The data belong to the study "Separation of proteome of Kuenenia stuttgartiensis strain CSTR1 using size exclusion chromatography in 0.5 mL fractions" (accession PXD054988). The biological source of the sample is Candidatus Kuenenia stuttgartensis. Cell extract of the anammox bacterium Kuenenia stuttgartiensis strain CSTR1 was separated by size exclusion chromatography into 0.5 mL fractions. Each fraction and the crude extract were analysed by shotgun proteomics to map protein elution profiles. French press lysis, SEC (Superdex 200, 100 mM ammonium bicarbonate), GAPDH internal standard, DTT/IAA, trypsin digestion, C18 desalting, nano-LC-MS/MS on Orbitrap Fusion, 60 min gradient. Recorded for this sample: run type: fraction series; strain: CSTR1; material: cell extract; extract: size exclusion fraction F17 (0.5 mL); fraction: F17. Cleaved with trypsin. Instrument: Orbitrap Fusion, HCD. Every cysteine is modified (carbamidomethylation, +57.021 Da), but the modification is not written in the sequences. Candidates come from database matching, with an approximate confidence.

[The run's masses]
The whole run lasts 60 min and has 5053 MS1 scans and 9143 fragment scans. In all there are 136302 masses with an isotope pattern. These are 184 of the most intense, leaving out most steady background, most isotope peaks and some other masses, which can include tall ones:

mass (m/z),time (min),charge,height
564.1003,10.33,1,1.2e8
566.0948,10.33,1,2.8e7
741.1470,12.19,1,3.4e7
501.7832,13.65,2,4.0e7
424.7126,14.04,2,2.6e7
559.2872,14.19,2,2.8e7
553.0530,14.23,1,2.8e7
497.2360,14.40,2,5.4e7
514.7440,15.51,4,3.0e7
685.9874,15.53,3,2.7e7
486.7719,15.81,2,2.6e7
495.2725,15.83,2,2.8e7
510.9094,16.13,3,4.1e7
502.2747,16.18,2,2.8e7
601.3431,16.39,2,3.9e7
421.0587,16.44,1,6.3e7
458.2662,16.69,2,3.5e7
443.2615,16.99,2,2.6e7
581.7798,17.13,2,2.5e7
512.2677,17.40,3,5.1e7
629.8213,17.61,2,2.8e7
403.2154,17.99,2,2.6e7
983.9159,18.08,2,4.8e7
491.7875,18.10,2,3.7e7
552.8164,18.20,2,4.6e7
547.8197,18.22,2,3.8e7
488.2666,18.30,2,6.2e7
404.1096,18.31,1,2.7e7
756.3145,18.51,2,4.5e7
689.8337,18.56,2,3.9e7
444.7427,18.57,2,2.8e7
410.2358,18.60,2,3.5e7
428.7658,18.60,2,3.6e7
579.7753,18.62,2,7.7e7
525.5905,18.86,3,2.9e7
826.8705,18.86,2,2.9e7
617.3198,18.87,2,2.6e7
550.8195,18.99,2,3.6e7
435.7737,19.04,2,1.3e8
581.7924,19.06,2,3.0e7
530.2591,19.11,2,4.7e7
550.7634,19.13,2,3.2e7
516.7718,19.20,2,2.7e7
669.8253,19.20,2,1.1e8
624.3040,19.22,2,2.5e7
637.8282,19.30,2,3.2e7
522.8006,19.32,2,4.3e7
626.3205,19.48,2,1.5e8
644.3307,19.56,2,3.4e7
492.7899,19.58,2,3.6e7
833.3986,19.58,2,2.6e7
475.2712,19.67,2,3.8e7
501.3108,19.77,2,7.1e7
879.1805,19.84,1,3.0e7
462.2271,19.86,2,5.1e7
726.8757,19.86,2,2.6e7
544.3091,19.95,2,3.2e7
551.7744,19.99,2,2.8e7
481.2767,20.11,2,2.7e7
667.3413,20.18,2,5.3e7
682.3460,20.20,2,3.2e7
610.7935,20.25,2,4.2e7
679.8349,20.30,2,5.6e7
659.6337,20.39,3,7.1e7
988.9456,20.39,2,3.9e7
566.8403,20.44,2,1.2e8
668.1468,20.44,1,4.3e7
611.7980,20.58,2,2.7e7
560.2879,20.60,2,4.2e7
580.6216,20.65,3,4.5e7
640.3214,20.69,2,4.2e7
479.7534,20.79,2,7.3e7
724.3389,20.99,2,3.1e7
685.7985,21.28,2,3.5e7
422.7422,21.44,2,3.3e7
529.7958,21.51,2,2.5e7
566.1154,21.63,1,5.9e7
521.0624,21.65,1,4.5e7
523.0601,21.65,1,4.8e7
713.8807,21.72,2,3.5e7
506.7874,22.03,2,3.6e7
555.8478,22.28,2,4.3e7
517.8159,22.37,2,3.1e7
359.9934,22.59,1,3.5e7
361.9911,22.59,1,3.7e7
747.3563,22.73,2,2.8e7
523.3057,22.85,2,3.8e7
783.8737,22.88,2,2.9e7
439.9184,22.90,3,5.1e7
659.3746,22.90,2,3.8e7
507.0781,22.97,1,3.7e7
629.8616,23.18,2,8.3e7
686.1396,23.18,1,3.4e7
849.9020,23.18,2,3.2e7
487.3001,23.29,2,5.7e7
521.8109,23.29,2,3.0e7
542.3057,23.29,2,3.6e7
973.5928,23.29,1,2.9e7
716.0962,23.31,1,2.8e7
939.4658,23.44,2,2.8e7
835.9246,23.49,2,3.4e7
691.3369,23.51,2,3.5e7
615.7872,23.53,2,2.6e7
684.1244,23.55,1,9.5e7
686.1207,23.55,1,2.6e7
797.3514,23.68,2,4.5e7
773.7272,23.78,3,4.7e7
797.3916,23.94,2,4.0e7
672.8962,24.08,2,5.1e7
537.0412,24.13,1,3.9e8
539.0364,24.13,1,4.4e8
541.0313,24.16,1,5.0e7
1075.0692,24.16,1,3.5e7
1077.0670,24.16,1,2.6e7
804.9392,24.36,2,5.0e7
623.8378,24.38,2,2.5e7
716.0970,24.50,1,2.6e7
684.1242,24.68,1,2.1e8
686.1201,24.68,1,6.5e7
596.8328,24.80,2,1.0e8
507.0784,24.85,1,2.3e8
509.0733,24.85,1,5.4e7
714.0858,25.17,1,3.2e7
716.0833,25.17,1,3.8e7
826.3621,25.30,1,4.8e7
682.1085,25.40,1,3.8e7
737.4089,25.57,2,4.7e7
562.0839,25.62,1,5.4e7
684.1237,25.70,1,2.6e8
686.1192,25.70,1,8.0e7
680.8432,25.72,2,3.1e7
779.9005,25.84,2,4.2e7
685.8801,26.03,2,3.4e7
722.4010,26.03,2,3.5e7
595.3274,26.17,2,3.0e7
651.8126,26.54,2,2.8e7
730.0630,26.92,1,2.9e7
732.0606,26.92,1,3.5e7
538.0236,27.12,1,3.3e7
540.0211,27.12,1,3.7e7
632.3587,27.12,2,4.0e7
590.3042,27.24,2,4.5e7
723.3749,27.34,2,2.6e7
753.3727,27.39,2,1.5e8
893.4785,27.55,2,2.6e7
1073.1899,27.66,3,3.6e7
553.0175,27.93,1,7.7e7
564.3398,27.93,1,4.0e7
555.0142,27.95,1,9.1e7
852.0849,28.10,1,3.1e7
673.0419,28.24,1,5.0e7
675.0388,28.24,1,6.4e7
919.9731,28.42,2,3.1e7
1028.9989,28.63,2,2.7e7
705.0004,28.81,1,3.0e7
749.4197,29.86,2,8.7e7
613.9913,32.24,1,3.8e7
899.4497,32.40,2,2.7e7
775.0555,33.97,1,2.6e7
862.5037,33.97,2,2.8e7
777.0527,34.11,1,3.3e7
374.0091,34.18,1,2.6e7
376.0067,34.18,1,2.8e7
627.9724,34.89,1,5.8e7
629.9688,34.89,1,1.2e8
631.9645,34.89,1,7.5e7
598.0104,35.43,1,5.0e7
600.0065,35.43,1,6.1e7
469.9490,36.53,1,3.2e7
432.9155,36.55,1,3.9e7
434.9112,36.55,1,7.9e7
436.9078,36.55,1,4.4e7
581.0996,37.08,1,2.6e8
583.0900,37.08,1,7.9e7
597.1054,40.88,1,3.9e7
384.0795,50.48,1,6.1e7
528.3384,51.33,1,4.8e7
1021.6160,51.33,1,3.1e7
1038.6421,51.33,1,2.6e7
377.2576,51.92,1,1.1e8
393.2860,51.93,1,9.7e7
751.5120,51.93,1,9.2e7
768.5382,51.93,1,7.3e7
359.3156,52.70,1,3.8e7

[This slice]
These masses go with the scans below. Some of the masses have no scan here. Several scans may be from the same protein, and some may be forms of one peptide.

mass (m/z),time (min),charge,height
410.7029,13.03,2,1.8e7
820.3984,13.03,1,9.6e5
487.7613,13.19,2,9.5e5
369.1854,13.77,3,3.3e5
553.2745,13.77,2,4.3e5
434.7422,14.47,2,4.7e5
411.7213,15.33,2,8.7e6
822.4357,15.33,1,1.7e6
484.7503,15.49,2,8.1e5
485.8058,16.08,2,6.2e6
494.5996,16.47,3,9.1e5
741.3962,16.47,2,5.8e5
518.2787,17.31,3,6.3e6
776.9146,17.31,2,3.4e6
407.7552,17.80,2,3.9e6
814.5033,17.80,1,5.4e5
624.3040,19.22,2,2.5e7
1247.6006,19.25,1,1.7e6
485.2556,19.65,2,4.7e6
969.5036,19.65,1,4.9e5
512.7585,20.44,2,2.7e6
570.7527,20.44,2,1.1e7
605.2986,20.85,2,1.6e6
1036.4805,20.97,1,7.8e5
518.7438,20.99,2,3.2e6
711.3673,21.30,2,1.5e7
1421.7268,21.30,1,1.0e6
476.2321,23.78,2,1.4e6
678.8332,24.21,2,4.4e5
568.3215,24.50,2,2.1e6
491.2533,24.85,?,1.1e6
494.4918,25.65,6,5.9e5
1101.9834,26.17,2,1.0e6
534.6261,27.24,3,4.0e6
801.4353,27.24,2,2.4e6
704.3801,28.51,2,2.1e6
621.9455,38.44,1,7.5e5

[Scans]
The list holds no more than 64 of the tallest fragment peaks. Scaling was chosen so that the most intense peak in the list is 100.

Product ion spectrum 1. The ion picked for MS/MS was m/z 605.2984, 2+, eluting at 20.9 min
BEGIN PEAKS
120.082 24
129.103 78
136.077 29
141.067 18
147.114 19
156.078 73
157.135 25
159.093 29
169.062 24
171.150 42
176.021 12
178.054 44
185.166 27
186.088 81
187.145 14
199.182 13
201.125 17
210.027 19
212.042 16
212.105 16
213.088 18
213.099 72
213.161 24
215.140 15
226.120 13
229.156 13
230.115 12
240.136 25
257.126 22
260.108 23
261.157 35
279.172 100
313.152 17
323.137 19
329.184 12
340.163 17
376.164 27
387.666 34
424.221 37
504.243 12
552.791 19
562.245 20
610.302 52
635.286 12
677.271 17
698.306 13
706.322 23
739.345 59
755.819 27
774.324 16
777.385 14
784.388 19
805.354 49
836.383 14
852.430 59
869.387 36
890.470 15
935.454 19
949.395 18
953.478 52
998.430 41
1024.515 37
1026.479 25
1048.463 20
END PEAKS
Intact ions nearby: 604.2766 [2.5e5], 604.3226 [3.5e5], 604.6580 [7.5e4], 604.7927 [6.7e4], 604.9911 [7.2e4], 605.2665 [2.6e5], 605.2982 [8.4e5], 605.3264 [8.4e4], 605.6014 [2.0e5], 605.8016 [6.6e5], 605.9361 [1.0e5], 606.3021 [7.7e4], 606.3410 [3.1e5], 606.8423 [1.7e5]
Peak identities:
* 129.103 = y1-H2O
* 136.077 = Imm-Y
* 147.114 = y1
* 159.093 = Imm-W
* 169.062 = b2-NH3
* 186.088 = b2
* 257.126 = b3
* 261.157 = y2
* 340.163 = b4-H2O
* 424.221 = y3
* 504.243 = y8-NH3^2+
* 610.302 = y4
* 739.345 = y5
* 852.430 = y6
* 953.478 = y7
* 1024.515 = y8
Ranking:
1. ANATIEWYNK [99%]

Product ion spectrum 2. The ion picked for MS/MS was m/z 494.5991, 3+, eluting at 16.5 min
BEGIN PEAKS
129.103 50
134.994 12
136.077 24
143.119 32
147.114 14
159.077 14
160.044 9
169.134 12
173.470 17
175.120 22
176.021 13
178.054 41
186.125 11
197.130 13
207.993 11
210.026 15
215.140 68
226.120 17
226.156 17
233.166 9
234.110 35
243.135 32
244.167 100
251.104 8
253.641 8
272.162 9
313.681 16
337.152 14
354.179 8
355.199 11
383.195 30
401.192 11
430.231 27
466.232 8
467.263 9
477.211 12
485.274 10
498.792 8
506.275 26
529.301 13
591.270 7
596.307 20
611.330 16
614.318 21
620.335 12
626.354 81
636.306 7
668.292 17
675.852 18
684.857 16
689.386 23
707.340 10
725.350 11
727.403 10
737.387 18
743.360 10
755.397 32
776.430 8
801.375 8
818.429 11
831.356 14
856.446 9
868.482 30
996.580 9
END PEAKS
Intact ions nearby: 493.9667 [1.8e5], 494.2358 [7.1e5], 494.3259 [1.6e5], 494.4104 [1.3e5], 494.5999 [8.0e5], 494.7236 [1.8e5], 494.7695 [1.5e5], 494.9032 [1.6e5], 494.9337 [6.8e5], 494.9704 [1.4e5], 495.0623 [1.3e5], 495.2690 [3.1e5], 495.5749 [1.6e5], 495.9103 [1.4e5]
Peak identities:
* 129.103 = y1-H2O
* 147.114 = y1
* 169.134 = int(PV-CO)
* 197.130 = int(PV)
* 215.140 = a2
* 226.156 = y2-H2O
* 243.135 = b2
* 244.167 = y2
* 313.681 = y6^2+
* 355.199 = y3-H2O
* 383.195 = int(EPVG)
* 430.231 = y4
* 485.274 = int(ENKI)
* 498.792 = y9^2+
* 529.301 = y5
* 596.307 = b5-H2O
* 611.330 = y11-H2O^2+
* 614.318 = b5
* 620.335 = y11^2+
* 626.354 = y6
* 675.852 = y12-H2O^2+
* 684.857 = y12^2+
* 727.403 = b6
* 737.387 = y7-H2O
* 755.397 = y7
* 856.446 = b7
* 868.482 = y8
* 996.580 = y9
Ranking:
1. LEENKIEPVGEPK [99%]

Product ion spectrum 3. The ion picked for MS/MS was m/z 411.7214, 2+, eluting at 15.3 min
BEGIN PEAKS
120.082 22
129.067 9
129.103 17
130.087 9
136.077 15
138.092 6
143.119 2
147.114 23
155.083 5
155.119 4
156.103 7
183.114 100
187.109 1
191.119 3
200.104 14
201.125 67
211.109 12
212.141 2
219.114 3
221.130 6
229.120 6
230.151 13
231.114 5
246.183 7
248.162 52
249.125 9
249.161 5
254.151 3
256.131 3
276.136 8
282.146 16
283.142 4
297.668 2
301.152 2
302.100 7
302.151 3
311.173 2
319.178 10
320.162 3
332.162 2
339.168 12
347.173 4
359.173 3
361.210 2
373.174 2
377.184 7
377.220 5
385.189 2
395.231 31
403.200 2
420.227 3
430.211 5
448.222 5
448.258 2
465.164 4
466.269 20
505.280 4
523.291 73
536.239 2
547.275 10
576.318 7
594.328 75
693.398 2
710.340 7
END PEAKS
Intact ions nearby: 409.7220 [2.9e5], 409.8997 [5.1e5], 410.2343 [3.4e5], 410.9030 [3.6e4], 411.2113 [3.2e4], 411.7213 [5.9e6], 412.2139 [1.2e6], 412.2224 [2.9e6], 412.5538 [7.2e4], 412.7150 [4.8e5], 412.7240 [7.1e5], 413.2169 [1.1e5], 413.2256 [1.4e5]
Peak identities:
* 120.082 = Imm-F
* 129.067 = int(AG)
* 129.103 = y1-H2O
* 130.087 = y1-NH3
* 147.114 = y1
* 191.119 = int(AF-CO)
* 200.104 = int(AGA)
* 201.125 = a2
* 211.109 = b2-H2O
* 219.114 = int(AF)
* 221.130 = int(FT-CO)
* 229.120 = b2
* 230.151 = y2-H2O
* 231.114 = int(FT-H2O)
* 248.162 = y2
* 249.125 = int(FT)
* 276.136 = int(GAF)
* 282.146 = b3-H2O
* 297.668 = y6^2+
* 302.151 = int(AFT-H2O)
* 320.162 = int(AFT)
* 339.168 = b4-H2O
* 347.173 = int(AGAF)
* 377.184 = int(GAFT)
* 377.220 = y3-H2O
* 395.231 = y3
* 448.258 = y4-H2O
* 466.269 = y4
* 505.280 = y5-H2O
* 523.291 = y5
* 576.318 = y6-H2O
* 594.328 = y6
* 693.398 = y7
Ranking:
1. EVAGAFTK [99%]

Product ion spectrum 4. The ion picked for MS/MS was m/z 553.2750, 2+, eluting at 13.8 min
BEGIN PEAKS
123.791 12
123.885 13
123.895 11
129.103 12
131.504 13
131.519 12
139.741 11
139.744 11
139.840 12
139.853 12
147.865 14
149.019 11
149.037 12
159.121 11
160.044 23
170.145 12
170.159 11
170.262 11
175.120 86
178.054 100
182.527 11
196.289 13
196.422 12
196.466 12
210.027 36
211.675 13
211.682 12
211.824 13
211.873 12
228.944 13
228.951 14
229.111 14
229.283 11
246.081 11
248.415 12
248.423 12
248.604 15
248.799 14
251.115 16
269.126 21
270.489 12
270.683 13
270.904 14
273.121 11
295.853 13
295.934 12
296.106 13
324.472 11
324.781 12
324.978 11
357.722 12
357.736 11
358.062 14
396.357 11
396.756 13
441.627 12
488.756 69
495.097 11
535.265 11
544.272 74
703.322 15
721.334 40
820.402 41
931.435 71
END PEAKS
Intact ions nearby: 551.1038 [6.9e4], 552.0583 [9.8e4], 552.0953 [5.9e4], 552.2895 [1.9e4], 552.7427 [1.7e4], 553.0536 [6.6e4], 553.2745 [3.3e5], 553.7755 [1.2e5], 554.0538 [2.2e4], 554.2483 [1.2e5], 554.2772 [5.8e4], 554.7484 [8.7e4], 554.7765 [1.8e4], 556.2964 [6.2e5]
Peak identities:
* 175.120 = y1
* 269.126 = b2-NH3
* 273.121 = y2-NH3
* 488.756 = y8^2+
* 544.272 = p-H2O^2+
* 703.322 = b6
* 721.334 = y6
* 820.402 = y7
* 931.435 = b8
Ranking:
1. ERVGTCIDR [85%]
2. other [15%]

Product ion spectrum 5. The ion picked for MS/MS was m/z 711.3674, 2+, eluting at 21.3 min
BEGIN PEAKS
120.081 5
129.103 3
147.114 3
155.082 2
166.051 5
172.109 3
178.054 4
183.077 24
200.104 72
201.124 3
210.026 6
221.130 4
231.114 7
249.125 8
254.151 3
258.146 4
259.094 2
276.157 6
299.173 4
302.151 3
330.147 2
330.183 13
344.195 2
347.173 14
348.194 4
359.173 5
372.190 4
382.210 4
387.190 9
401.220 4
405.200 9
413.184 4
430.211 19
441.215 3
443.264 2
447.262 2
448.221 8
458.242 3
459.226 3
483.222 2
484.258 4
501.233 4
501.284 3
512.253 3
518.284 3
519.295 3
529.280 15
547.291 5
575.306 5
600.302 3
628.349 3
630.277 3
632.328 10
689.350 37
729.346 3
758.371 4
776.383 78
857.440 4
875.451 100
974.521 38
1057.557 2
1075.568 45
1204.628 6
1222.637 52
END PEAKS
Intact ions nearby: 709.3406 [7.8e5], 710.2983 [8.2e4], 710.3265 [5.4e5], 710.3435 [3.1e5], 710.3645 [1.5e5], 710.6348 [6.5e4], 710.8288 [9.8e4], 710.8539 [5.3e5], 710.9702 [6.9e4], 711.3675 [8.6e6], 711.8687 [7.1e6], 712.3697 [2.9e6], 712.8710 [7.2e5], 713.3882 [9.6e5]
Peak identities:
* 120.081 = Imm-F
* 129.103 = y1-H2O
* 147.114 = y1
* 172.109 = a2
* 183.077 = b2-NH3
* 200.104 = b2
* 201.124 = int(TV)
* 221.130 = int(FT-CO)
* 231.114 = int(FT-H2O)
* 249.125 = int(FT)
* 258.146 = y2-H2O
* 259.094 = int(EE)
* 276.157 = y2
* 330.147 = b3-NH3
* 330.183 = int(FTV-H2O)
* 347.173 = b3
* 348.194 = int(FTV)
* 387.190 = y3-H2O
* 405.200 = y3
* 430.211 = b4-H2O
* 447.262 = int(FTVV)
* 448.221 = b4
* 518.284 = y4
* 519.295 = a5
* 529.280 = b5-H2O
* 547.291 = b5
* 575.306 = y5
* 628.349 = b6-H2O
* 632.328 = y6
* 689.350 = y7
* 758.371 = y8-H2O
* 776.383 = y8
* 857.440 = y9-H2O
* 875.451 = y9
* 974.521 = y10
* 1057.557 = y11-H2O
* 1075.568 = y11
* 1204.628 = y12-H2O
* 1222.637 = y12
Ranking:
1. AQFTVVSGGGIEEK [99%]

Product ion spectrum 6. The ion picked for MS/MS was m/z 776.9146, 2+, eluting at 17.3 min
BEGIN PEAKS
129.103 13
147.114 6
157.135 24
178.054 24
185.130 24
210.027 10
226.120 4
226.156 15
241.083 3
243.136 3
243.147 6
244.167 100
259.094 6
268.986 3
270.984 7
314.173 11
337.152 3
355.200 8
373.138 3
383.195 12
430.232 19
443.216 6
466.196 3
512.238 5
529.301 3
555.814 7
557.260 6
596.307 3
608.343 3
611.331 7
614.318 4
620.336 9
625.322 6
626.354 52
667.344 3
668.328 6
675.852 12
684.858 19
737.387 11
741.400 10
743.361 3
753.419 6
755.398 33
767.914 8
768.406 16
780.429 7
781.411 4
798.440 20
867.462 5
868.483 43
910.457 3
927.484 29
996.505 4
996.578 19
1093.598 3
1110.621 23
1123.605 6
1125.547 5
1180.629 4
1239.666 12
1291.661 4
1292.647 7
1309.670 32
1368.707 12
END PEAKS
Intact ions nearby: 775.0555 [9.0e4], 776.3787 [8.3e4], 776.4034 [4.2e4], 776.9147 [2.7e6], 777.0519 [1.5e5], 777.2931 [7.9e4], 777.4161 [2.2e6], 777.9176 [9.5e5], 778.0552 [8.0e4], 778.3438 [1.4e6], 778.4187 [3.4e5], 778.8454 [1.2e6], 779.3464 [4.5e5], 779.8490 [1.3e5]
Compared with scan 2, this peptide measures about 71.04 Da heavier. The peaks in common include scan 2's y4, y5, y6, y7, y8, y9, y11^2+ and y12^2+. Shifted by that mass: scan 2's b2 to 314.173 (b3 here), b6 to 798.440 (b7 here), b7 to 927.484 (b8 here).
Peak identities:
* 129.103 = y1-H2O
* 147.114 = y1
* 157.135 = a2
* 185.130 = b2
* 226.156 = y2-H2O
* 241.083 = int(EE-H2O)
* 243.136 = int(LE)
* 243.147 = int(NK)
* 244.167 = y2
* 259.094 = int(EE)
* 314.173 = b3
* 355.200 = y3-H2O
* 373.138 = int(EEN)
* 383.195 = int(EPVG)
* 430.232 = y4
* 443.216 = b4
* 529.301 = y5
* 555.814 = y10^2+
* 557.260 = b5
* 608.343 = y6-H2O
* 611.331 = y11-H2O^2+
* 620.336 = y11^2+
* 626.354 = y6
* 667.344 = b6-H2O
* 668.328 = b6-NH3
* 675.852 = y12-H2O^2+
* 684.858 = y12^2+
* 737.387 = y7-H2O
* 741.400 = y13^2+
* 755.398 = y7
* 767.914 = p-H2O^2+
* 768.406 = p-NH3^2+
* 780.429 = b7-H2O
* 781.411 = b7-NH3
* 798.440 = b7
* 868.483 = y8
* 910.457 = b8-NH3
* 927.484 = b8
* 996.578 = y9
* 1093.598 = y10-NH3
* 1110.621 = y10
* 1123.605 = b10
* 1180.629 = b11
* 1239.666 = y11
* 1291.661 = b12-H2O
* 1292.647 = b12-NH3
* 1309.670 = b12
* 1368.707 = y12
Ranking:
1. ALEENKIEPVGEPK [99%]

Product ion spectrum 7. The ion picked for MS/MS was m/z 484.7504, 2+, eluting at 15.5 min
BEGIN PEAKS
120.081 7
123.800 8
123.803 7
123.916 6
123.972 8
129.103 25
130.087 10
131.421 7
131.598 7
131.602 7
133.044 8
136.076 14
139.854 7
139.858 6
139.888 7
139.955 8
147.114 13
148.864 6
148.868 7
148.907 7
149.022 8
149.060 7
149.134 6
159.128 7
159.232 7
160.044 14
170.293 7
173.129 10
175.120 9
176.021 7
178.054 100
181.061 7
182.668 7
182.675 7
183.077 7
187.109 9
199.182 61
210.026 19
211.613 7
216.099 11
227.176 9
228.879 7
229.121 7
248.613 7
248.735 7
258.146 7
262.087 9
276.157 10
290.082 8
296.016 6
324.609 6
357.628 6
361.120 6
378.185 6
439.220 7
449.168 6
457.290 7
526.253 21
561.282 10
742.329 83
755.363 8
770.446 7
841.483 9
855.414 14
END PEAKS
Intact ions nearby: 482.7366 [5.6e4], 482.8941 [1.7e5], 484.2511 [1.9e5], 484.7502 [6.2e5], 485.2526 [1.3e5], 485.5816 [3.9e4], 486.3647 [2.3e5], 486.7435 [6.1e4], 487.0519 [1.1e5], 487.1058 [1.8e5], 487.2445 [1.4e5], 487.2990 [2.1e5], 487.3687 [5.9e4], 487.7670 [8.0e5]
Peak identities:
* 129.103 = y1-H2O
* 130.087 = y1-NH3
* 136.076 = Imm-Y
* 147.114 = y1
* 199.182 = a2
* 227.176 = b2
* 258.146 = y2-H2O
* 276.157 = y2
* 439.220 = y3
* 526.253 = y4
* 742.329 = y6
* 855.414 = y7
Ranking:
1. LISESYEK [99%]

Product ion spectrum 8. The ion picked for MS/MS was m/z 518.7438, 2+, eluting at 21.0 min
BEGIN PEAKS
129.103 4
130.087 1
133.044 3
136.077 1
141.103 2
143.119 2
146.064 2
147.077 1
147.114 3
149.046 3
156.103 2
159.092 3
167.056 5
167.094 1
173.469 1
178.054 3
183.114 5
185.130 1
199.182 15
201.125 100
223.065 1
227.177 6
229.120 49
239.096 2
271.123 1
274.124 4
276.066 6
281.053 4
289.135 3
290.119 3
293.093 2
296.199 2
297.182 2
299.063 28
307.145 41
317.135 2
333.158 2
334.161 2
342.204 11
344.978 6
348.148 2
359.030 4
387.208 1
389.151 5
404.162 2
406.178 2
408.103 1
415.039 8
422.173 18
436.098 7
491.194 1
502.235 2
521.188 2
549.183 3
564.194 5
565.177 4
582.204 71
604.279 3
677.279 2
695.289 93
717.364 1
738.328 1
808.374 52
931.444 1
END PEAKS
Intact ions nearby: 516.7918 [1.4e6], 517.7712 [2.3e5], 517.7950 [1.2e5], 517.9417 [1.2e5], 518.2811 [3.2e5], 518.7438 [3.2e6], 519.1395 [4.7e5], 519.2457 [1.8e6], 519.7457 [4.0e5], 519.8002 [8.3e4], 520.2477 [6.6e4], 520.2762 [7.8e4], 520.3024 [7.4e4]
Peak identities:
* 129.103 = y1-H2O
* 130.087 = y1-NH3
* 133.044 = Imm-C(cam)
* 147.114 = y1
* 199.182 = int(LI-CO)
* 201.125 = a2
* 227.177 = int(LI)
* 229.120 = b2
* 274.124 = int(IC)
* 276.066 = int(CD)
* 289.135 = y2-H2O
* 290.119 = y2-NH3
* 307.145 = y2
* 342.204 = b3
* 348.148 = y5^2+
* 387.208 = int(IIC)
* 389.151 = int(ICD)
* 404.162 = y3-H2O
* 422.173 = y3
* 436.098 = int(CDC)
* 502.235 = int(IICD)
* 549.183 = int(ICDC)
* 564.194 = y4-H2O
* 565.177 = y4-NH3
* 582.204 = y4
* 677.279 = y5-H2O
* 695.289 = y5
* 808.374 = y6
Ranking:
1. DLIICDCK [99%]

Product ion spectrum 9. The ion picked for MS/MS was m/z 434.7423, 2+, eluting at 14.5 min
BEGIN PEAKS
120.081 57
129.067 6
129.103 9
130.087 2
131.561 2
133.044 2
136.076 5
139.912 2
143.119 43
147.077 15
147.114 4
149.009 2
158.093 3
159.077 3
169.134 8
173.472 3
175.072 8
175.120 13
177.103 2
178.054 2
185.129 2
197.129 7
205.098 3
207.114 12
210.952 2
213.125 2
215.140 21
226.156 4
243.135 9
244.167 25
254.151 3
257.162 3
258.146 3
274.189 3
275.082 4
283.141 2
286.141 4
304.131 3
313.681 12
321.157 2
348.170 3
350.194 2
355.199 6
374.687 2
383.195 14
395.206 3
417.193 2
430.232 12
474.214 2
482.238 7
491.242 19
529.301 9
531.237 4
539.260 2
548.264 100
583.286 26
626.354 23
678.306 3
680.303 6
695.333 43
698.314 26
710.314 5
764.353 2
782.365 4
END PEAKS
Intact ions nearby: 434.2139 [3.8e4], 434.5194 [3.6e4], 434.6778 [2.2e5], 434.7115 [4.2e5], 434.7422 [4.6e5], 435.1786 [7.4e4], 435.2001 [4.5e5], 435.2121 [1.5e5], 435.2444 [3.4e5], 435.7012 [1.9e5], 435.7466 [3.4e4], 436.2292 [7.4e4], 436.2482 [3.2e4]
Relative to scan 2, the neutral mass is about 613.31 Da lighter. Recurring here: that scan's b2, y1, y2, y4, y5, y6 and y6^2+.
Peak identities:
* 129.103 = y1-H2O
* 130.087 = y1-NH3
* 147.114 = y1
* 215.140 = a2
* 226.156 = y2-H2O
* 243.135 = b2
* 244.167 = y2
* 313.681 = y6^2+
* 355.199 = y3-H2O
* 430.232 = y4
* 529.301 = y5
* 626.354 = y6
Ranking:
1. IEPVGEPK [85%]
2. other [15%]

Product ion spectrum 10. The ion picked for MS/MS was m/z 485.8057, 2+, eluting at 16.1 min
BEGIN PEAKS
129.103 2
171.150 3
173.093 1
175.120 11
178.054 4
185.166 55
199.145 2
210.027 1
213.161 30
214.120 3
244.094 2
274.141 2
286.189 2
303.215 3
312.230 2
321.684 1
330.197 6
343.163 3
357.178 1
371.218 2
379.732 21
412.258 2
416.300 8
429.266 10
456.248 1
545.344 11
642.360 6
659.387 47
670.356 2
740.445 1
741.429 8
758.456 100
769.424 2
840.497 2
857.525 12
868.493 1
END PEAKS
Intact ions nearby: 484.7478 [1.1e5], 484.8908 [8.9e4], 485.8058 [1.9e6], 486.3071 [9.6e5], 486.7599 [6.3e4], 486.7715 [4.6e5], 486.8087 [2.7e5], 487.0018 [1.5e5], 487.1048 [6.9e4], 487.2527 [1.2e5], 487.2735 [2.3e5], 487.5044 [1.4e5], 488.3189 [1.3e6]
Peak identities:
* 171.150 = int(VV-CO)
* 175.120 = y1
* 185.166 = a2
* 199.145 = int(VV)
* 213.161 = b2
* 214.120 = int(VN)
* 244.094 = int(NE)
* 286.189 = y2-NH3
* 303.215 = y2
* 312.230 = b3
* 321.684 = y5-NH3^2+
* 330.197 = y5^2+
* 343.163 = int(VNE)
* 357.178 = int(NEI)
* 371.218 = y6-NH3^2+
* 379.732 = y6^2+
* 416.300 = y3
* 429.266 = y7^2+
* 456.248 = int(VNEI)
* 545.344 = y4
* 642.360 = y5-NH3
* 659.387 = y5
* 740.445 = y6-H2O
* 741.429 = y6-NH3
* 758.456 = y6
* 840.497 = y7-NH3
* 857.525 = y7
Ranking:
1. LVVNEIKR [99%]

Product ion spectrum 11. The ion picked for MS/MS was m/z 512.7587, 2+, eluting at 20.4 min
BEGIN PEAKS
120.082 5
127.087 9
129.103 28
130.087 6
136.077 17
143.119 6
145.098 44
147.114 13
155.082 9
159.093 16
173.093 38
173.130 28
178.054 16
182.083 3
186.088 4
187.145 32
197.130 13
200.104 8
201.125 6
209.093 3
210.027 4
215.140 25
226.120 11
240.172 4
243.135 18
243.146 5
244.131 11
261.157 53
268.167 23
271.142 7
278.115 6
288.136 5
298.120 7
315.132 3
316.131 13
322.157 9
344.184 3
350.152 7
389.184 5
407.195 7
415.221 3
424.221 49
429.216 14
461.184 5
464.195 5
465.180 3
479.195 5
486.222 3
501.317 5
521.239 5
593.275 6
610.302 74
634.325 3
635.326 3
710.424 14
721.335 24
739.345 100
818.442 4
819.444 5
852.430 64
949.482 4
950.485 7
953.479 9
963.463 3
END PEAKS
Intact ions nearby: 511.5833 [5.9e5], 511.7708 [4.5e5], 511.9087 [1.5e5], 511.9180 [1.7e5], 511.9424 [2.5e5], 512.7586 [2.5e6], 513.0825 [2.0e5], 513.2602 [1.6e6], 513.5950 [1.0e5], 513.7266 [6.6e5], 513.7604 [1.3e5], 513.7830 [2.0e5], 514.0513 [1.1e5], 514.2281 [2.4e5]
Against scan 1, this peptide measures about 185.08 Da lighter. Recurring here: that scan's y1, y2, y3, y4, y5, y6 and y7.
Peak identities:
* 129.103 = y1-H2O
* 130.087 = y1-NH3
* 136.077 = Imm-Y
* 145.098 = a2
* 147.114 = y1
* 155.082 = b2-H2O
* 159.093 = Imm-W
* 173.093 = b2
* 187.145 = int(TI-CO)
* 197.130 = int(TI-H2O)
* 215.140 = int(TI)
* 243.135 = int(IE)
* 243.146 = y2-H2O
* 244.131 = y2-NH3
* 261.157 = y2
* 268.167 = b3-H2O
* 278.115 = int(YN)
* 288.136 = int(EW-CO)
* 298.120 = int(EW-H2O)
* 316.131 = int(EW)
* 322.157 = int(WY-CO)
* 344.184 = int(TIE)
* 350.152 = int(WY)
* 407.195 = y3-NH3
* 415.221 = b4
* 424.221 = y3
* 429.216 = int(IEW)
* 461.184 = int(EWY-H2O)
* 464.195 = int(WYN)
* 479.195 = int(EWY)
* 593.275 = y4-NH3
* 610.302 = y4
* 721.335 = y5-H2O
* 739.345 = y5
* 852.430 = y6
* 953.479 = y7
Ranking:
1. ATIEWYNK [99%]

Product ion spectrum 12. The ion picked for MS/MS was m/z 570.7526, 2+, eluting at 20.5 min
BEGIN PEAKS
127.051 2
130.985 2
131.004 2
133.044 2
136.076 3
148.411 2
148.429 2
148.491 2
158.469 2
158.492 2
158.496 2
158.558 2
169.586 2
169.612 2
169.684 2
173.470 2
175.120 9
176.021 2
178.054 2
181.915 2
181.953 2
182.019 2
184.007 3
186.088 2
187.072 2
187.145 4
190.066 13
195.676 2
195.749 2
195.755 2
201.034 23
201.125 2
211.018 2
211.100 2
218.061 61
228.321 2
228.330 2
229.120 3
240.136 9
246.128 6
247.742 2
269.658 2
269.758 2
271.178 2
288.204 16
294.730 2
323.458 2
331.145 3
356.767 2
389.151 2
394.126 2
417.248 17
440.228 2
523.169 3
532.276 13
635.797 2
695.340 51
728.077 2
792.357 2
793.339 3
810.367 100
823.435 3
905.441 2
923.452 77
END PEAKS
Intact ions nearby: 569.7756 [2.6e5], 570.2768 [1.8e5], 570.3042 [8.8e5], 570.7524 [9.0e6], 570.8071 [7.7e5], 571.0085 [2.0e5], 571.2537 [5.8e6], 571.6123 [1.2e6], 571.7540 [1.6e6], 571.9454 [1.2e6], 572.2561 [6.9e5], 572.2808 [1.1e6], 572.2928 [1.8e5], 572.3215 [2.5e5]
Peak identities: nothing assigned
Ranking: unidentified

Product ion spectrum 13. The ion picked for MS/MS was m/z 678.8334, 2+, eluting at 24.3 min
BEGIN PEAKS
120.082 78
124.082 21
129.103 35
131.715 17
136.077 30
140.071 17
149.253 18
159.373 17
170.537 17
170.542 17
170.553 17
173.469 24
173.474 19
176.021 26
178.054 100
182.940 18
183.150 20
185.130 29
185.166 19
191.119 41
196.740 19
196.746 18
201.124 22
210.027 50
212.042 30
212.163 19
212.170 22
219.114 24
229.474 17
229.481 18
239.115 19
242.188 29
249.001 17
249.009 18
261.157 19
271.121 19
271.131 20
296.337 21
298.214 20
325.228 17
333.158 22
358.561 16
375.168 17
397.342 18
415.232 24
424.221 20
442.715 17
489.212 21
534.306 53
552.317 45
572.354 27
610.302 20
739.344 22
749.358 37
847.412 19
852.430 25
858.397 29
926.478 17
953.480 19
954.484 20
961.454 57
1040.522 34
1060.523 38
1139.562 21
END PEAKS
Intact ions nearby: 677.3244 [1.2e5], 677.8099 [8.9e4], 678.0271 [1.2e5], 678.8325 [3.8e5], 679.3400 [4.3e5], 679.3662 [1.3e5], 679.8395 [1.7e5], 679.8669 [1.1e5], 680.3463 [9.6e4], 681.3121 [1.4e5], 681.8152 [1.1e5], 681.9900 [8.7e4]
Relative to scan 1, the neutral mass is about 147.07 Da heavier. Shared peaks include scan 1's y2, y3, y4, y5, y6 and y7. Moved by the same mass: scan 1's b2 to 333.158 (b3 here).
Peak identities:
* 120.082 = Imm-F
* 129.103 = y1-H2O
* 136.077 = Imm-Y
* 191.119 = a2
* 219.114 = b2
* 261.157 = y2
* 333.158 = b3
* 424.221 = y3
* 610.302 = y4
* 739.344 = y5
* 852.430 = y6
* 953.480 = y7
* 954.484 = y7 iso1
Ranking:
1. FANATIEWYNK [98%]

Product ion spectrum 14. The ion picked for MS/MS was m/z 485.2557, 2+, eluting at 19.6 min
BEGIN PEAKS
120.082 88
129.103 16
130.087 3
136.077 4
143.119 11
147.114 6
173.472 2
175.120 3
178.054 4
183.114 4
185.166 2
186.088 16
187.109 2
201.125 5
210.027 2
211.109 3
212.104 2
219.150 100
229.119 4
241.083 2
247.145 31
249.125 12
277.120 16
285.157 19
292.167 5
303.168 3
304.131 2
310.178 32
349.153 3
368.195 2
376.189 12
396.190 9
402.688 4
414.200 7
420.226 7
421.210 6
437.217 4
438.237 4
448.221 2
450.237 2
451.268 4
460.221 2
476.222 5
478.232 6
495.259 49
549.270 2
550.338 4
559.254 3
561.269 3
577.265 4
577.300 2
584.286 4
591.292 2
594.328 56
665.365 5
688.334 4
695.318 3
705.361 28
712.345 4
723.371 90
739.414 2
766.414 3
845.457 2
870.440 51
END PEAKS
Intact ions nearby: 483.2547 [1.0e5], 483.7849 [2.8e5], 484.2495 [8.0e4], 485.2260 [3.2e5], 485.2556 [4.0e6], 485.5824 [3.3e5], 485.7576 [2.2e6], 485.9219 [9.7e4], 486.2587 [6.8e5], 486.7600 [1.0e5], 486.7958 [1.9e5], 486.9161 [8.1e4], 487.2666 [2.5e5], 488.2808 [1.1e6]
Peak identities:
* 120.082 = Imm-F
* 129.103 = y1-H2O
* 130.087 = y1-NH3
* 136.077 = Imm-Y
* 147.114 = y1
* 186.088 = int(GQ)
* 201.125 = int(EV-CO)
* 211.109 = int(EV-H2O)
* 219.150 = a2
* 229.119 = int(EV)
* 247.145 = b2
* 249.125 = int(FE-CO)
* 277.120 = int(FE)
* 285.157 = int(VGQ)
* 292.167 = y2-H2O
* 310.178 = y2
* 349.153 = int(GQY)
* 376.189 = b3
* 414.200 = int(EVGQ)
* 420.226 = y3-H2O
* 421.210 = y3-NH3
* 438.237 = y3
* 448.221 = int(VGQY)
* 478.232 = y4-NH3
* 495.259 = y4
* 577.300 = y5-NH3
* 594.328 = y5
* 705.361 = y6-H2O
* 723.371 = y6
* 870.440 = y7
Ranking:
1. VFEVGQYK [99%]

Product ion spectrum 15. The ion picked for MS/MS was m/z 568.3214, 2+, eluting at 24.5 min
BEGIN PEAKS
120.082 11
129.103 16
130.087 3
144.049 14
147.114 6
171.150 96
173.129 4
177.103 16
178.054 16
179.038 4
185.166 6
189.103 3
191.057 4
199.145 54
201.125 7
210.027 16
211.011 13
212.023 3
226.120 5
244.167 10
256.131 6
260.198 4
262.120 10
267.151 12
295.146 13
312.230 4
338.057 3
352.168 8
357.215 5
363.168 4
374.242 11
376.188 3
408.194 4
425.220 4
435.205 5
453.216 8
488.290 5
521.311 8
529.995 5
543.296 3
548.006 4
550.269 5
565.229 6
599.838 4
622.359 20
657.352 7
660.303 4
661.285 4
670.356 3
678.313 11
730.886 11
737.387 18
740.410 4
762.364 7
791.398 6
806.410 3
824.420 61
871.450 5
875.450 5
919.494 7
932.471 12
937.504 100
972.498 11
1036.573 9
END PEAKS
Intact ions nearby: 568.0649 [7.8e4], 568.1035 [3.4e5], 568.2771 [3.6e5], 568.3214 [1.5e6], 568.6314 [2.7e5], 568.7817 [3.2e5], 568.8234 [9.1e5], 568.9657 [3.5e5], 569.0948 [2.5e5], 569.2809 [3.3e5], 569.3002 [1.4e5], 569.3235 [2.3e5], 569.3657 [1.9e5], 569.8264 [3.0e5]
Peak identities:
* 120.082 = Imm-F
* 129.103 = y1-H2O
* 130.087 = y1-NH3
* 147.114 = y1
* 171.150 = a2
* 173.129 = int(LS-CO)
* 199.145 = b2
* 201.125 = int(LS)
* 260.198 = y2
* 262.120 = int(FN)
* 312.230 = b3
* 357.215 = y3-NH3
* 363.168 = int(TFN)
* 374.242 = y3
* 521.311 = y4
* 622.359 = y5
* 737.387 = y6
* 806.410 = y7-H2O
* 824.420 = y7
* 919.494 = y8-H2O
* 937.504 = y8
* 1036.573 = y9
Ranking:
1. VVLSDTFNIK [99%]

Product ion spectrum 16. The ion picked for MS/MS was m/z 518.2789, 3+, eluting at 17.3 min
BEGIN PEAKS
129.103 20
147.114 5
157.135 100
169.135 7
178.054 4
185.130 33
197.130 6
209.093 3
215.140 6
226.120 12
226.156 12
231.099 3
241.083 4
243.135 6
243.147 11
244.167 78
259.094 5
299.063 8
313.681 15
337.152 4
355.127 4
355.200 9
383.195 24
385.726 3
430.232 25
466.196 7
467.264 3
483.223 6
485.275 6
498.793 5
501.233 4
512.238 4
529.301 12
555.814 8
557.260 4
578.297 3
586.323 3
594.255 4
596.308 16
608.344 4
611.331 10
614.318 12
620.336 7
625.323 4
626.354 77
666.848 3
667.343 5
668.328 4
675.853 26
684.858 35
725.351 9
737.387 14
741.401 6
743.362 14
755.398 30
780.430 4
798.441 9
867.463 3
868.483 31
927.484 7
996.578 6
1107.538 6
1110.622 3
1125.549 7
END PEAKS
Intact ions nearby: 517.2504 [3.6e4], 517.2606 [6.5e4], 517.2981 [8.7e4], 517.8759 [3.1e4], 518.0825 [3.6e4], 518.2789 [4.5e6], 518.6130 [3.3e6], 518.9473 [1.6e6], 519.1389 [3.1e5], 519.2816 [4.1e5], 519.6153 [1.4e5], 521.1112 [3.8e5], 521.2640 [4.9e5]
The same neutral mass as scan 6, in a different charge state and at about the same time. Shared peaks include that scan's y7, y8, y9, y10, y10^2+, y11^2+, y12^2+ and y13^2+.
Peak identities:
* 129.103 = y1-H2O
* 147.114 = y1
* 157.135 = a2
* 169.135 = int(PV-CO)
* 185.130 = b2
* 197.130 = int(PV)
* 215.140 = int(LE-CO)
* 226.156 = y2-H2O
* 231.099 = int(EE-CO)
* 241.083 = int(EE-H2O)
* 243.135 = int(LE)
* 243.147 = int(NK)
* 244.167 = y2
* 259.094 = int(EE)
* 313.681 = y6^2+
* 355.200 = y3-H2O
* 383.195 = int(EPVG)
* 430.232 = y4
* 485.275 = int(ENKI)
* 498.793 = y9^2+
* 501.233 = int(EENK)
* 529.301 = y5
* 555.814 = y10^2+
* 557.260 = b5
* 608.344 = y6-H2O
* 611.331 = y11-H2O^2+
* 620.336 = y11^2+
* 626.354 = y6
* 667.343 = b6-H2O
* 668.328 = b6-NH3
* 675.853 = y12-H2O^2+
* 684.858 = y12^2+
* 737.387 = y7-H2O
* 741.401 = y13^2+
* 755.398 = y7
* 780.430 = b7-H2O
* 798.441 = b7
* 868.483 = y8
* 927.484 = b8
* 996.578 = y9
* 1110.622 = y10
Ranking:
1. ALEENKIEPVGEPK [99%]

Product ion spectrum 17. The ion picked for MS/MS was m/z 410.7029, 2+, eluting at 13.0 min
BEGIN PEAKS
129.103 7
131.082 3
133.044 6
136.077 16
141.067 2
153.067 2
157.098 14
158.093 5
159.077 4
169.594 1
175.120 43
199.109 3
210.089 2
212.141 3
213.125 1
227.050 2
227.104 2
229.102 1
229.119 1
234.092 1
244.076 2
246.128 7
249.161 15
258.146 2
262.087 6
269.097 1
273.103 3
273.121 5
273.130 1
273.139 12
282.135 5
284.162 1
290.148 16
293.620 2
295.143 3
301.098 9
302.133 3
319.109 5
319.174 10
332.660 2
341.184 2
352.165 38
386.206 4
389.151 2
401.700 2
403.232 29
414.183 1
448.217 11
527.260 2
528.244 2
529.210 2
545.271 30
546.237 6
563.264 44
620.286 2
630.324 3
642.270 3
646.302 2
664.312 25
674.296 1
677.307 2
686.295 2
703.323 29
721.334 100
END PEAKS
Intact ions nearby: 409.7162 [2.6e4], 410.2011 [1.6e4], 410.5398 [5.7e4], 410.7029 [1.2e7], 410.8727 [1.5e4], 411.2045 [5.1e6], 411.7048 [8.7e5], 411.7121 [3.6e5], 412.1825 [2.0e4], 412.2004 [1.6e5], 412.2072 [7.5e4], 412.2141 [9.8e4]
Peak identities:
* 129.103 = a2
* 131.082 = int(GT-CO)
* 133.044 = Imm-C(cam)
* 141.067 = int(GT-H2O)
* 157.098 = b2
* 158.093 = y1-NH3
* 159.077 = int(GT)
* 175.120 = y1
* 229.119 = int(ID)
* 234.092 = int(TC-CO)
* 244.076 = int(TC-H2O)
* 258.146 = b3
* 262.087 = int(TC)
* 273.121 = y2-NH3
* 273.130 = y4-H2O^2+
* 282.135 = y4^2+
* 290.148 = y2
* 301.098 = int(GTC-H2O)
* 319.109 = int(GTC)
* 332.660 = y5^2+
* 352.165 = y6-H2O^2+
* 386.206 = y3-NH3
* 389.151 = int(CID)
* 401.700 = p-H2O^2+
* 403.232 = y3
* 546.237 = y4-NH3
* 563.264 = y4
* 646.302 = y5-H2O
* 664.312 = y5
* 703.323 = y6-H2O
* 721.334 = y6
Ranking:
1. VGTCIDR [99%]

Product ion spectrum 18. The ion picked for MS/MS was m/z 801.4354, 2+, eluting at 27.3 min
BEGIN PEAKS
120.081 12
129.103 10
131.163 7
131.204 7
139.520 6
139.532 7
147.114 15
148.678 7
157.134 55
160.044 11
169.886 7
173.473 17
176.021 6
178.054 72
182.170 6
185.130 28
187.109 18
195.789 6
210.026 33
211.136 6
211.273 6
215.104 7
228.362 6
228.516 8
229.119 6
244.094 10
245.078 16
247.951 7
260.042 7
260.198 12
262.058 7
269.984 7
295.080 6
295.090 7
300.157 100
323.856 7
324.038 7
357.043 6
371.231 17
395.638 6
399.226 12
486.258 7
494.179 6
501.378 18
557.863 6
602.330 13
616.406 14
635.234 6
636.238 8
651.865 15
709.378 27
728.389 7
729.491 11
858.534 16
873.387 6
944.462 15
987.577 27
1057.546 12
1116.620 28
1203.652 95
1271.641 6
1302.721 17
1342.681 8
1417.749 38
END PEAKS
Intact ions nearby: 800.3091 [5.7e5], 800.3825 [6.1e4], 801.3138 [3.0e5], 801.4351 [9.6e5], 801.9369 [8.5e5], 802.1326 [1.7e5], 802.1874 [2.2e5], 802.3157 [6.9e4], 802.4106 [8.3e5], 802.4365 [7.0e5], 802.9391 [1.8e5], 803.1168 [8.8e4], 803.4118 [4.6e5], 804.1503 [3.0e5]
Peak identities:
* 129.103 = y1-H2O
* 147.114 = y1
* 157.134 = a2
* 185.130 = b2
* 187.109 = int(VS)
* 215.104 = int(DV)
* 229.119 = int(ID)
* 260.198 = y2
* 300.157 = b3
* 371.231 = a4
* 399.226 = b4
* 486.258 = b5
* 501.378 = y4
* 602.330 = y10^2+
* 616.406 = y5
* 651.865 = y11^2+
* 709.378 = y12^2+
* 728.389 = b13^2+
* 729.491 = y6
* 858.534 = y7
* 873.387 = b8
* 987.577 = y8
* 1116.620 = y9
* 1203.652 = y10
* 1302.721 = y11
* 1342.681 = b12
* 1417.749 = y12
Ranking:
1. AIDVSEEEIDKLLK [99%]

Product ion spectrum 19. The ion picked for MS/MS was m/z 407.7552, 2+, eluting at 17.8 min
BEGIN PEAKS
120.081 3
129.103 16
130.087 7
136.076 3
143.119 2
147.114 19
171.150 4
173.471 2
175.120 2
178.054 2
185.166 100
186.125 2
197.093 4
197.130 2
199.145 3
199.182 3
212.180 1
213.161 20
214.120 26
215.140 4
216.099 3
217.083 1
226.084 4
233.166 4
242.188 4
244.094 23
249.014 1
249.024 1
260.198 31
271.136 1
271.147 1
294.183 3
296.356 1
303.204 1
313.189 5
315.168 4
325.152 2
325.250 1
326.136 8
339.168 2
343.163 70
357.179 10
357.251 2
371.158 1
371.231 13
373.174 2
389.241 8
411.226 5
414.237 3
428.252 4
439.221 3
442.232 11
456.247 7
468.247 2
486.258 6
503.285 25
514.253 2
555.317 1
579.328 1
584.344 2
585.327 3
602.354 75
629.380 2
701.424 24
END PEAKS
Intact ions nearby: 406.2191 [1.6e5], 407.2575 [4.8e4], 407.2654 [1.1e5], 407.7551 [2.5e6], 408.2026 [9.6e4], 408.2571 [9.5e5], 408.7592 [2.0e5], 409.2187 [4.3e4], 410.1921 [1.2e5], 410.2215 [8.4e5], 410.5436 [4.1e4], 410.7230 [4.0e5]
Against scan 10, this peptide measures about 156.10 Da lighter. The peaks in common include scan 10's b2. Shifted by that mass: scan 10's y2 to 147.114 (y1 here), y3 to 260.198 (y2 here), y4 to 389.241 (y3 here), y5 to 503.285 (y4 here), y6 to 602.354 (y5 here).
Peak identities:
* 129.103 = y1-H2O
* 130.087 = y1-NH3
* 147.114 = y1
* 171.150 = int(VV-CO)
* 185.166 = a2
* 186.125 = int(VN-CO)
* 199.145 = int(VV)
* 213.161 = b2
* 214.120 = int(VN)
* 216.099 = int(NE-CO)
* 226.084 = int(NE-H2O)
* 242.188 = y2-H2O
* 244.094 = int(NE)
* 260.198 = y2
* 313.189 = int(VVN)
* 325.152 = int(VNE-H2O)
* 339.168 = int(NEI-H2O)
* 343.163 = int(VNE)
* 357.179 = int(NEI)
* 371.231 = y3-H2O
* 389.241 = y3
* 442.232 = int(VVNE)
* 456.247 = int(VNEI)
* 486.258 = y4-NH3
* 503.285 = y4
* 555.317 = b5
* 584.344 = y5-H2O
* 585.327 = y5-NH3
* 602.354 = y5
* 701.424 = y6
Ranking:
1. LVVNEIK [99%]

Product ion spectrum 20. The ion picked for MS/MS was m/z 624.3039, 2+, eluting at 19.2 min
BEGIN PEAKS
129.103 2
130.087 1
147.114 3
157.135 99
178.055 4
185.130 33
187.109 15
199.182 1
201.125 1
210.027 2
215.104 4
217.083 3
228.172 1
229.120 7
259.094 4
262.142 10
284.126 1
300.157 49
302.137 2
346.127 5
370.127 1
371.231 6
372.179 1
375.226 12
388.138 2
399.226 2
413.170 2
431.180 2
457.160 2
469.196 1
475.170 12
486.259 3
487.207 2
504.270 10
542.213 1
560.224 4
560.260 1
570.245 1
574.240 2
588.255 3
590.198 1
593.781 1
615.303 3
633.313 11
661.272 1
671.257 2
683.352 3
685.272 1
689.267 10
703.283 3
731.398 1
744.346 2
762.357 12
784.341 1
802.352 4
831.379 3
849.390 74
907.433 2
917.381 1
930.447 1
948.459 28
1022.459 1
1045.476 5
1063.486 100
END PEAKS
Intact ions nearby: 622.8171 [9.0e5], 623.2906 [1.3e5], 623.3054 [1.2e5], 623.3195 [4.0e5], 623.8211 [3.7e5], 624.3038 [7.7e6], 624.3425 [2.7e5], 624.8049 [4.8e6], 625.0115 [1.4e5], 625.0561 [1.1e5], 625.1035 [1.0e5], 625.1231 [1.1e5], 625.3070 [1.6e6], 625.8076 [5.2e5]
Relative to scan 18, the neutral mass is about 354.26 Da lighter. Shared peaks include scan 18's b2, b3, b4, b5 and y1. Moved by the same mass: scan 18's y5 to 262.142 (y2 here), y6 to 375.226 (y3 here), y7 to 504.270 (y4 here), y8 to 633.313 (y5 here), y9 to 762.357 (y6 here).
Peak identities:
* 129.103 = y1-H2O
* 130.087 = y1-NH3
* 147.114 = y1
* 157.135 = a2
* 185.130 = b2
* 187.109 = int(VS)
* 201.125 = int(ID-CO)
* 215.104 = int(DV)
* 217.083 = int(SE)
* 229.120 = int(ID)
* 259.094 = int(EE)
* 262.142 = y2
* 284.126 = int(DVS-H2O)
* 300.157 = b3
* 302.137 = int(DVS)
* 346.127 = int(SEE)
* 370.127 = int(EEE-H2O)
* 371.231 = a4
* 372.179 = int(EEI)
* 375.226 = y3
* 388.138 = int(EEE)
* 399.226 = b4
* 431.180 = int(DVSE)
* 475.170 = int(SEEE)
* 486.259 = b5
* 487.207 = int(EEID)
* 504.270 = y4
* 615.303 = b6
* 633.313 = y5
* 744.346 = b7
* 762.357 = y6
* 831.379 = y7-H2O
* 849.390 = y7
* 930.447 = y8-H2O
* 948.459 = y8
* 1045.476 = y9-H2O
* 1063.486 = y9
Ranking:
1. AIDVSEEEIDK [99%]

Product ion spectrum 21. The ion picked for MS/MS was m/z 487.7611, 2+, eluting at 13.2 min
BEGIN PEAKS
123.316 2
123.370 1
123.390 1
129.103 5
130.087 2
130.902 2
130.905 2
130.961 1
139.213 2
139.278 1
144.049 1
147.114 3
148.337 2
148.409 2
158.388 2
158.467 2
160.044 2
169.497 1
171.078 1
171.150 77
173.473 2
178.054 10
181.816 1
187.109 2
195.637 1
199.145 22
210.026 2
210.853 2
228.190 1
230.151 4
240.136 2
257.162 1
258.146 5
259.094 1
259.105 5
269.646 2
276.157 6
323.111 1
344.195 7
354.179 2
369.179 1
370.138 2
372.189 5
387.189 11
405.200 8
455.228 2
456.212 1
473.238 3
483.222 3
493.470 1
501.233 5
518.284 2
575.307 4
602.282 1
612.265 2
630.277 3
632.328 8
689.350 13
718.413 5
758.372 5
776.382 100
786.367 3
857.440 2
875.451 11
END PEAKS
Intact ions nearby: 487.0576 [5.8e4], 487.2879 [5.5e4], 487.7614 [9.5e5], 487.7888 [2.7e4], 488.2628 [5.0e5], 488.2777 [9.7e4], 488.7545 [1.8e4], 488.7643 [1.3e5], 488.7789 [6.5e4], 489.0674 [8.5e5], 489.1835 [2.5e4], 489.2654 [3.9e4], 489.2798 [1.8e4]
Compared with scan 5, this peptide measures about 447.21 Da lighter. The peaks in common include scan 5's y2, y3, y4, y5, y6, y7, y8 and y9.
Peak identities:
* 129.103 = y1-H2O
* 130.087 = y1-NH3
* 147.114 = y1
* 171.150 = a2
* 187.109 = int(VS)
* 199.145 = b2
* 258.146 = y2-H2O
* 259.094 = int(EE)
* 259.105 = int(SGGG)
* 276.157 = y2
* 387.189 = y3-H2O
* 405.200 = y3
* 518.284 = y4
* 575.307 = y5
* 632.328 = y6
* 689.350 = y7
* 758.372 = y8-H2O
* 776.382 = y8
* 857.440 = y9-H2O
* 875.451 = y9
Ranking:
1. VVSGGGIEEK [99%]

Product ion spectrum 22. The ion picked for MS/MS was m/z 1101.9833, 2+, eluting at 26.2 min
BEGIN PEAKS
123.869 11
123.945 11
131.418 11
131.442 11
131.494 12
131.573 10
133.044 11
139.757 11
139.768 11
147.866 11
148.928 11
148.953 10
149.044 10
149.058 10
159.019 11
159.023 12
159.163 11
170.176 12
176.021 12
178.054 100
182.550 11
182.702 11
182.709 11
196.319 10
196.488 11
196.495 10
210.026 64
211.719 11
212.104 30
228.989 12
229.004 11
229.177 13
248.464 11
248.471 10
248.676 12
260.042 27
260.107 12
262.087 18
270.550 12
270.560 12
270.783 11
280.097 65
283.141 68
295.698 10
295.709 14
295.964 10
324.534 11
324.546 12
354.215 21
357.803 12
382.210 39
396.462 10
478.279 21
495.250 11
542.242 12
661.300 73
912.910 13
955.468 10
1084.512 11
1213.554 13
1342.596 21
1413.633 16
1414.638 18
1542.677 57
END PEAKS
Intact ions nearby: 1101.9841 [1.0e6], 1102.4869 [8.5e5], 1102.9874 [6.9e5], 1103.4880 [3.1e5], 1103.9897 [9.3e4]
Peak identities:
* 133.044 = Imm-C(cam)
* 262.087 = y2-H2O
* 280.097 = y2
* 283.141 = int(PNA)
* 382.210 = int(PNAV)
* 478.279 = b4
* 542.242 = int(PNAVC)
* 661.300 = y6
* 912.910 = b16^2+
* 955.468 = b8
* 1084.512 = b9
* 1213.554 = b10
* 1342.596 = b11
* 1413.633 = b12
* 1414.638 = b12 iso1
* 1542.677 = b13
Ranking:
1. HNLLSFNEEEEAEPNAVCT [99%]

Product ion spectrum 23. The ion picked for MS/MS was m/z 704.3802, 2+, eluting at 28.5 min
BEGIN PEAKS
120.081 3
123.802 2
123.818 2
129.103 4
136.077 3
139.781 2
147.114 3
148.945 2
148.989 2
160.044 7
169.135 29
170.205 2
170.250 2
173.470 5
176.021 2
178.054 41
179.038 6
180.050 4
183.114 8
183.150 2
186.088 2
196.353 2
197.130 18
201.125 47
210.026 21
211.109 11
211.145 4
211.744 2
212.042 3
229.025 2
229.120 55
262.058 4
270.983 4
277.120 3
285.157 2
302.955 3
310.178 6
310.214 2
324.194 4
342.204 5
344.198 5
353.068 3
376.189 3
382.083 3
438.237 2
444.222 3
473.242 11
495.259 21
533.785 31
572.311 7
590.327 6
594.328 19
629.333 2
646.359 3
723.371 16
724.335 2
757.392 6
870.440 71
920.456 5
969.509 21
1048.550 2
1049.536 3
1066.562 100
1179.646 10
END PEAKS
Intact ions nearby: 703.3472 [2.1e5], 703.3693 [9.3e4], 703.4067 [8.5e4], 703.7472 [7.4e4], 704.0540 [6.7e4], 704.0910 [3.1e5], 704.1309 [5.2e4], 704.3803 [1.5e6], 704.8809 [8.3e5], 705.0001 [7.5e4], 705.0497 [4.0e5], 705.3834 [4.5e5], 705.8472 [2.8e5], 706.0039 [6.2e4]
Against scan 14, this peptide measures about 438.25 Da heavier. Recurring here: that scan's y1, y2, y3, y4, y5, y6 and y7.
Peak identities:
* 120.081 = Imm-F
* 129.103 = y1-H2O
* 136.077 = Imm-Y
* 147.114 = y1
* 169.135 = int(PV-CO)
* 183.150 = int(LP-CO)
* 186.088 = int(GQ)
* 197.130 = int(PV)
* 201.125 = a2
* 211.109 = b2-H2O
* 211.145 = int(LP)
* 229.120 = b2
* 277.120 = int(FE)
* 285.157 = int(VGQ)
* 310.178 = y2
* 310.214 = int(VLP)
* 324.194 = b3-H2O
* 342.204 = b3
* 344.198 = int(PVF)
* 376.189 = int(VFE)
* 438.237 = y3
* 473.242 = int(PVFE)
* 495.259 = y4
* 533.785 = y9^2+
* 572.311 = int(PVFEV)
* 590.327 = y10^2+
* 594.328 = y5
* 629.333 = int(PVFEVG)
* 723.371 = y6
* 870.440 = y7
* 969.509 = y8
* 1048.550 = y9-H2O
* 1049.536 = y9-NH3
* 1066.562 = y9
* 1179.646 = y10
Ranking:
1. EVLPVFEVGQYK [99%]

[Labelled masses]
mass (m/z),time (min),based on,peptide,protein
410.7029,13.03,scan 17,VGTCIDR,asrC
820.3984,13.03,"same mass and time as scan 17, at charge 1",VGTCIDR,asrC
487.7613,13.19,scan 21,VVSGGGIEEK,tig
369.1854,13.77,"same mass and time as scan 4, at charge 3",ERVGTCIDR,asrC
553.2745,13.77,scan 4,ERVGTCIDR,asrC
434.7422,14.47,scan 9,IEPVGEPK,tig
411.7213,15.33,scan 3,EVAGAFTK,asrC
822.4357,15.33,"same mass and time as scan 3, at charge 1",EVAGAFTK,asrC
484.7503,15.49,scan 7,LISESYEK,tig
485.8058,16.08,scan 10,LVVNEIKR,tig
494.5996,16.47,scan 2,LEENKIEPVGEPK,tig
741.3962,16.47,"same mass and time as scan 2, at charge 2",LEENKIEPVGEPK,tig
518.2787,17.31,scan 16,ALEENKIEPVGEPK,tig
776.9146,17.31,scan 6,ALEENKIEPVGEPK,tig
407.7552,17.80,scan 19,LVVNEIK,tig
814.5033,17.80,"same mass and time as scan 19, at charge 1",LVVNEIK,tig
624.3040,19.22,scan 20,AIDVSEEEIDK,tig
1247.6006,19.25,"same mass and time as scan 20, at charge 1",AIDVSEEEIDK,tig
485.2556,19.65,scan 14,VFEVGQYK,tig
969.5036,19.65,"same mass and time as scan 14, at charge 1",VFEVGQYK,tig
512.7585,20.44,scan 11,ATIEWYNK,asrC
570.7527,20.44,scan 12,unknown,-
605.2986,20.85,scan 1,ANATIEWYNK,asrC
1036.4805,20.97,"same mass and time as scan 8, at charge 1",DLIICDCK,tig
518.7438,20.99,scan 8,DLIICDCK,tig
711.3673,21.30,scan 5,AQFTVVSGGGIEEK,tig
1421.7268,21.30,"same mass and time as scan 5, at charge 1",AQFTVVSGGGIEEK,tig
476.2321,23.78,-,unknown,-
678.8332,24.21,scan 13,FANATIEWYNK,asrC
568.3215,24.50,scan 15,VVLSDTFNIK,tig
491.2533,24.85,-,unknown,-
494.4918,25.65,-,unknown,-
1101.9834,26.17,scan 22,HNLLSFNEEEEAEPNAVCT,Formylmethanofuran dehydrogenase subunit E domain-containing protein (A0A2C9CHJ5)
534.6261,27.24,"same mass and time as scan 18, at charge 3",AIDVSEEEIDKLLK,tig
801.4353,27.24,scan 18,AIDVSEEEIDKLLK,tig
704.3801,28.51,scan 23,EVLPVFEVGQYK,tig
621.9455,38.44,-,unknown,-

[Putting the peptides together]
- Scans 1, 3, 4, 11, 13 and 17: 6 peptides of Dissimilatory sulfite reductase (Desulfoviridin), alpha and beta subunits (asrC, Q1Q5M8, Kuenenia stuttgartiensis). These scans cover residues 255-265, 271-279 and 288-295 of its 296 residues.
- Scans 2, 5, 6, 7, 8, 9, 10, 14, 15, 16, 18, 19, 20, 21 and 23: 14 peptides of Trigger factor (tig, A0A6G7GXQ7, Kuenenia stuttgartiensis). These scans cover residues 70-91, 114-125, 133-146, 153-174, 223-232 and 243-250 of its 435 residues.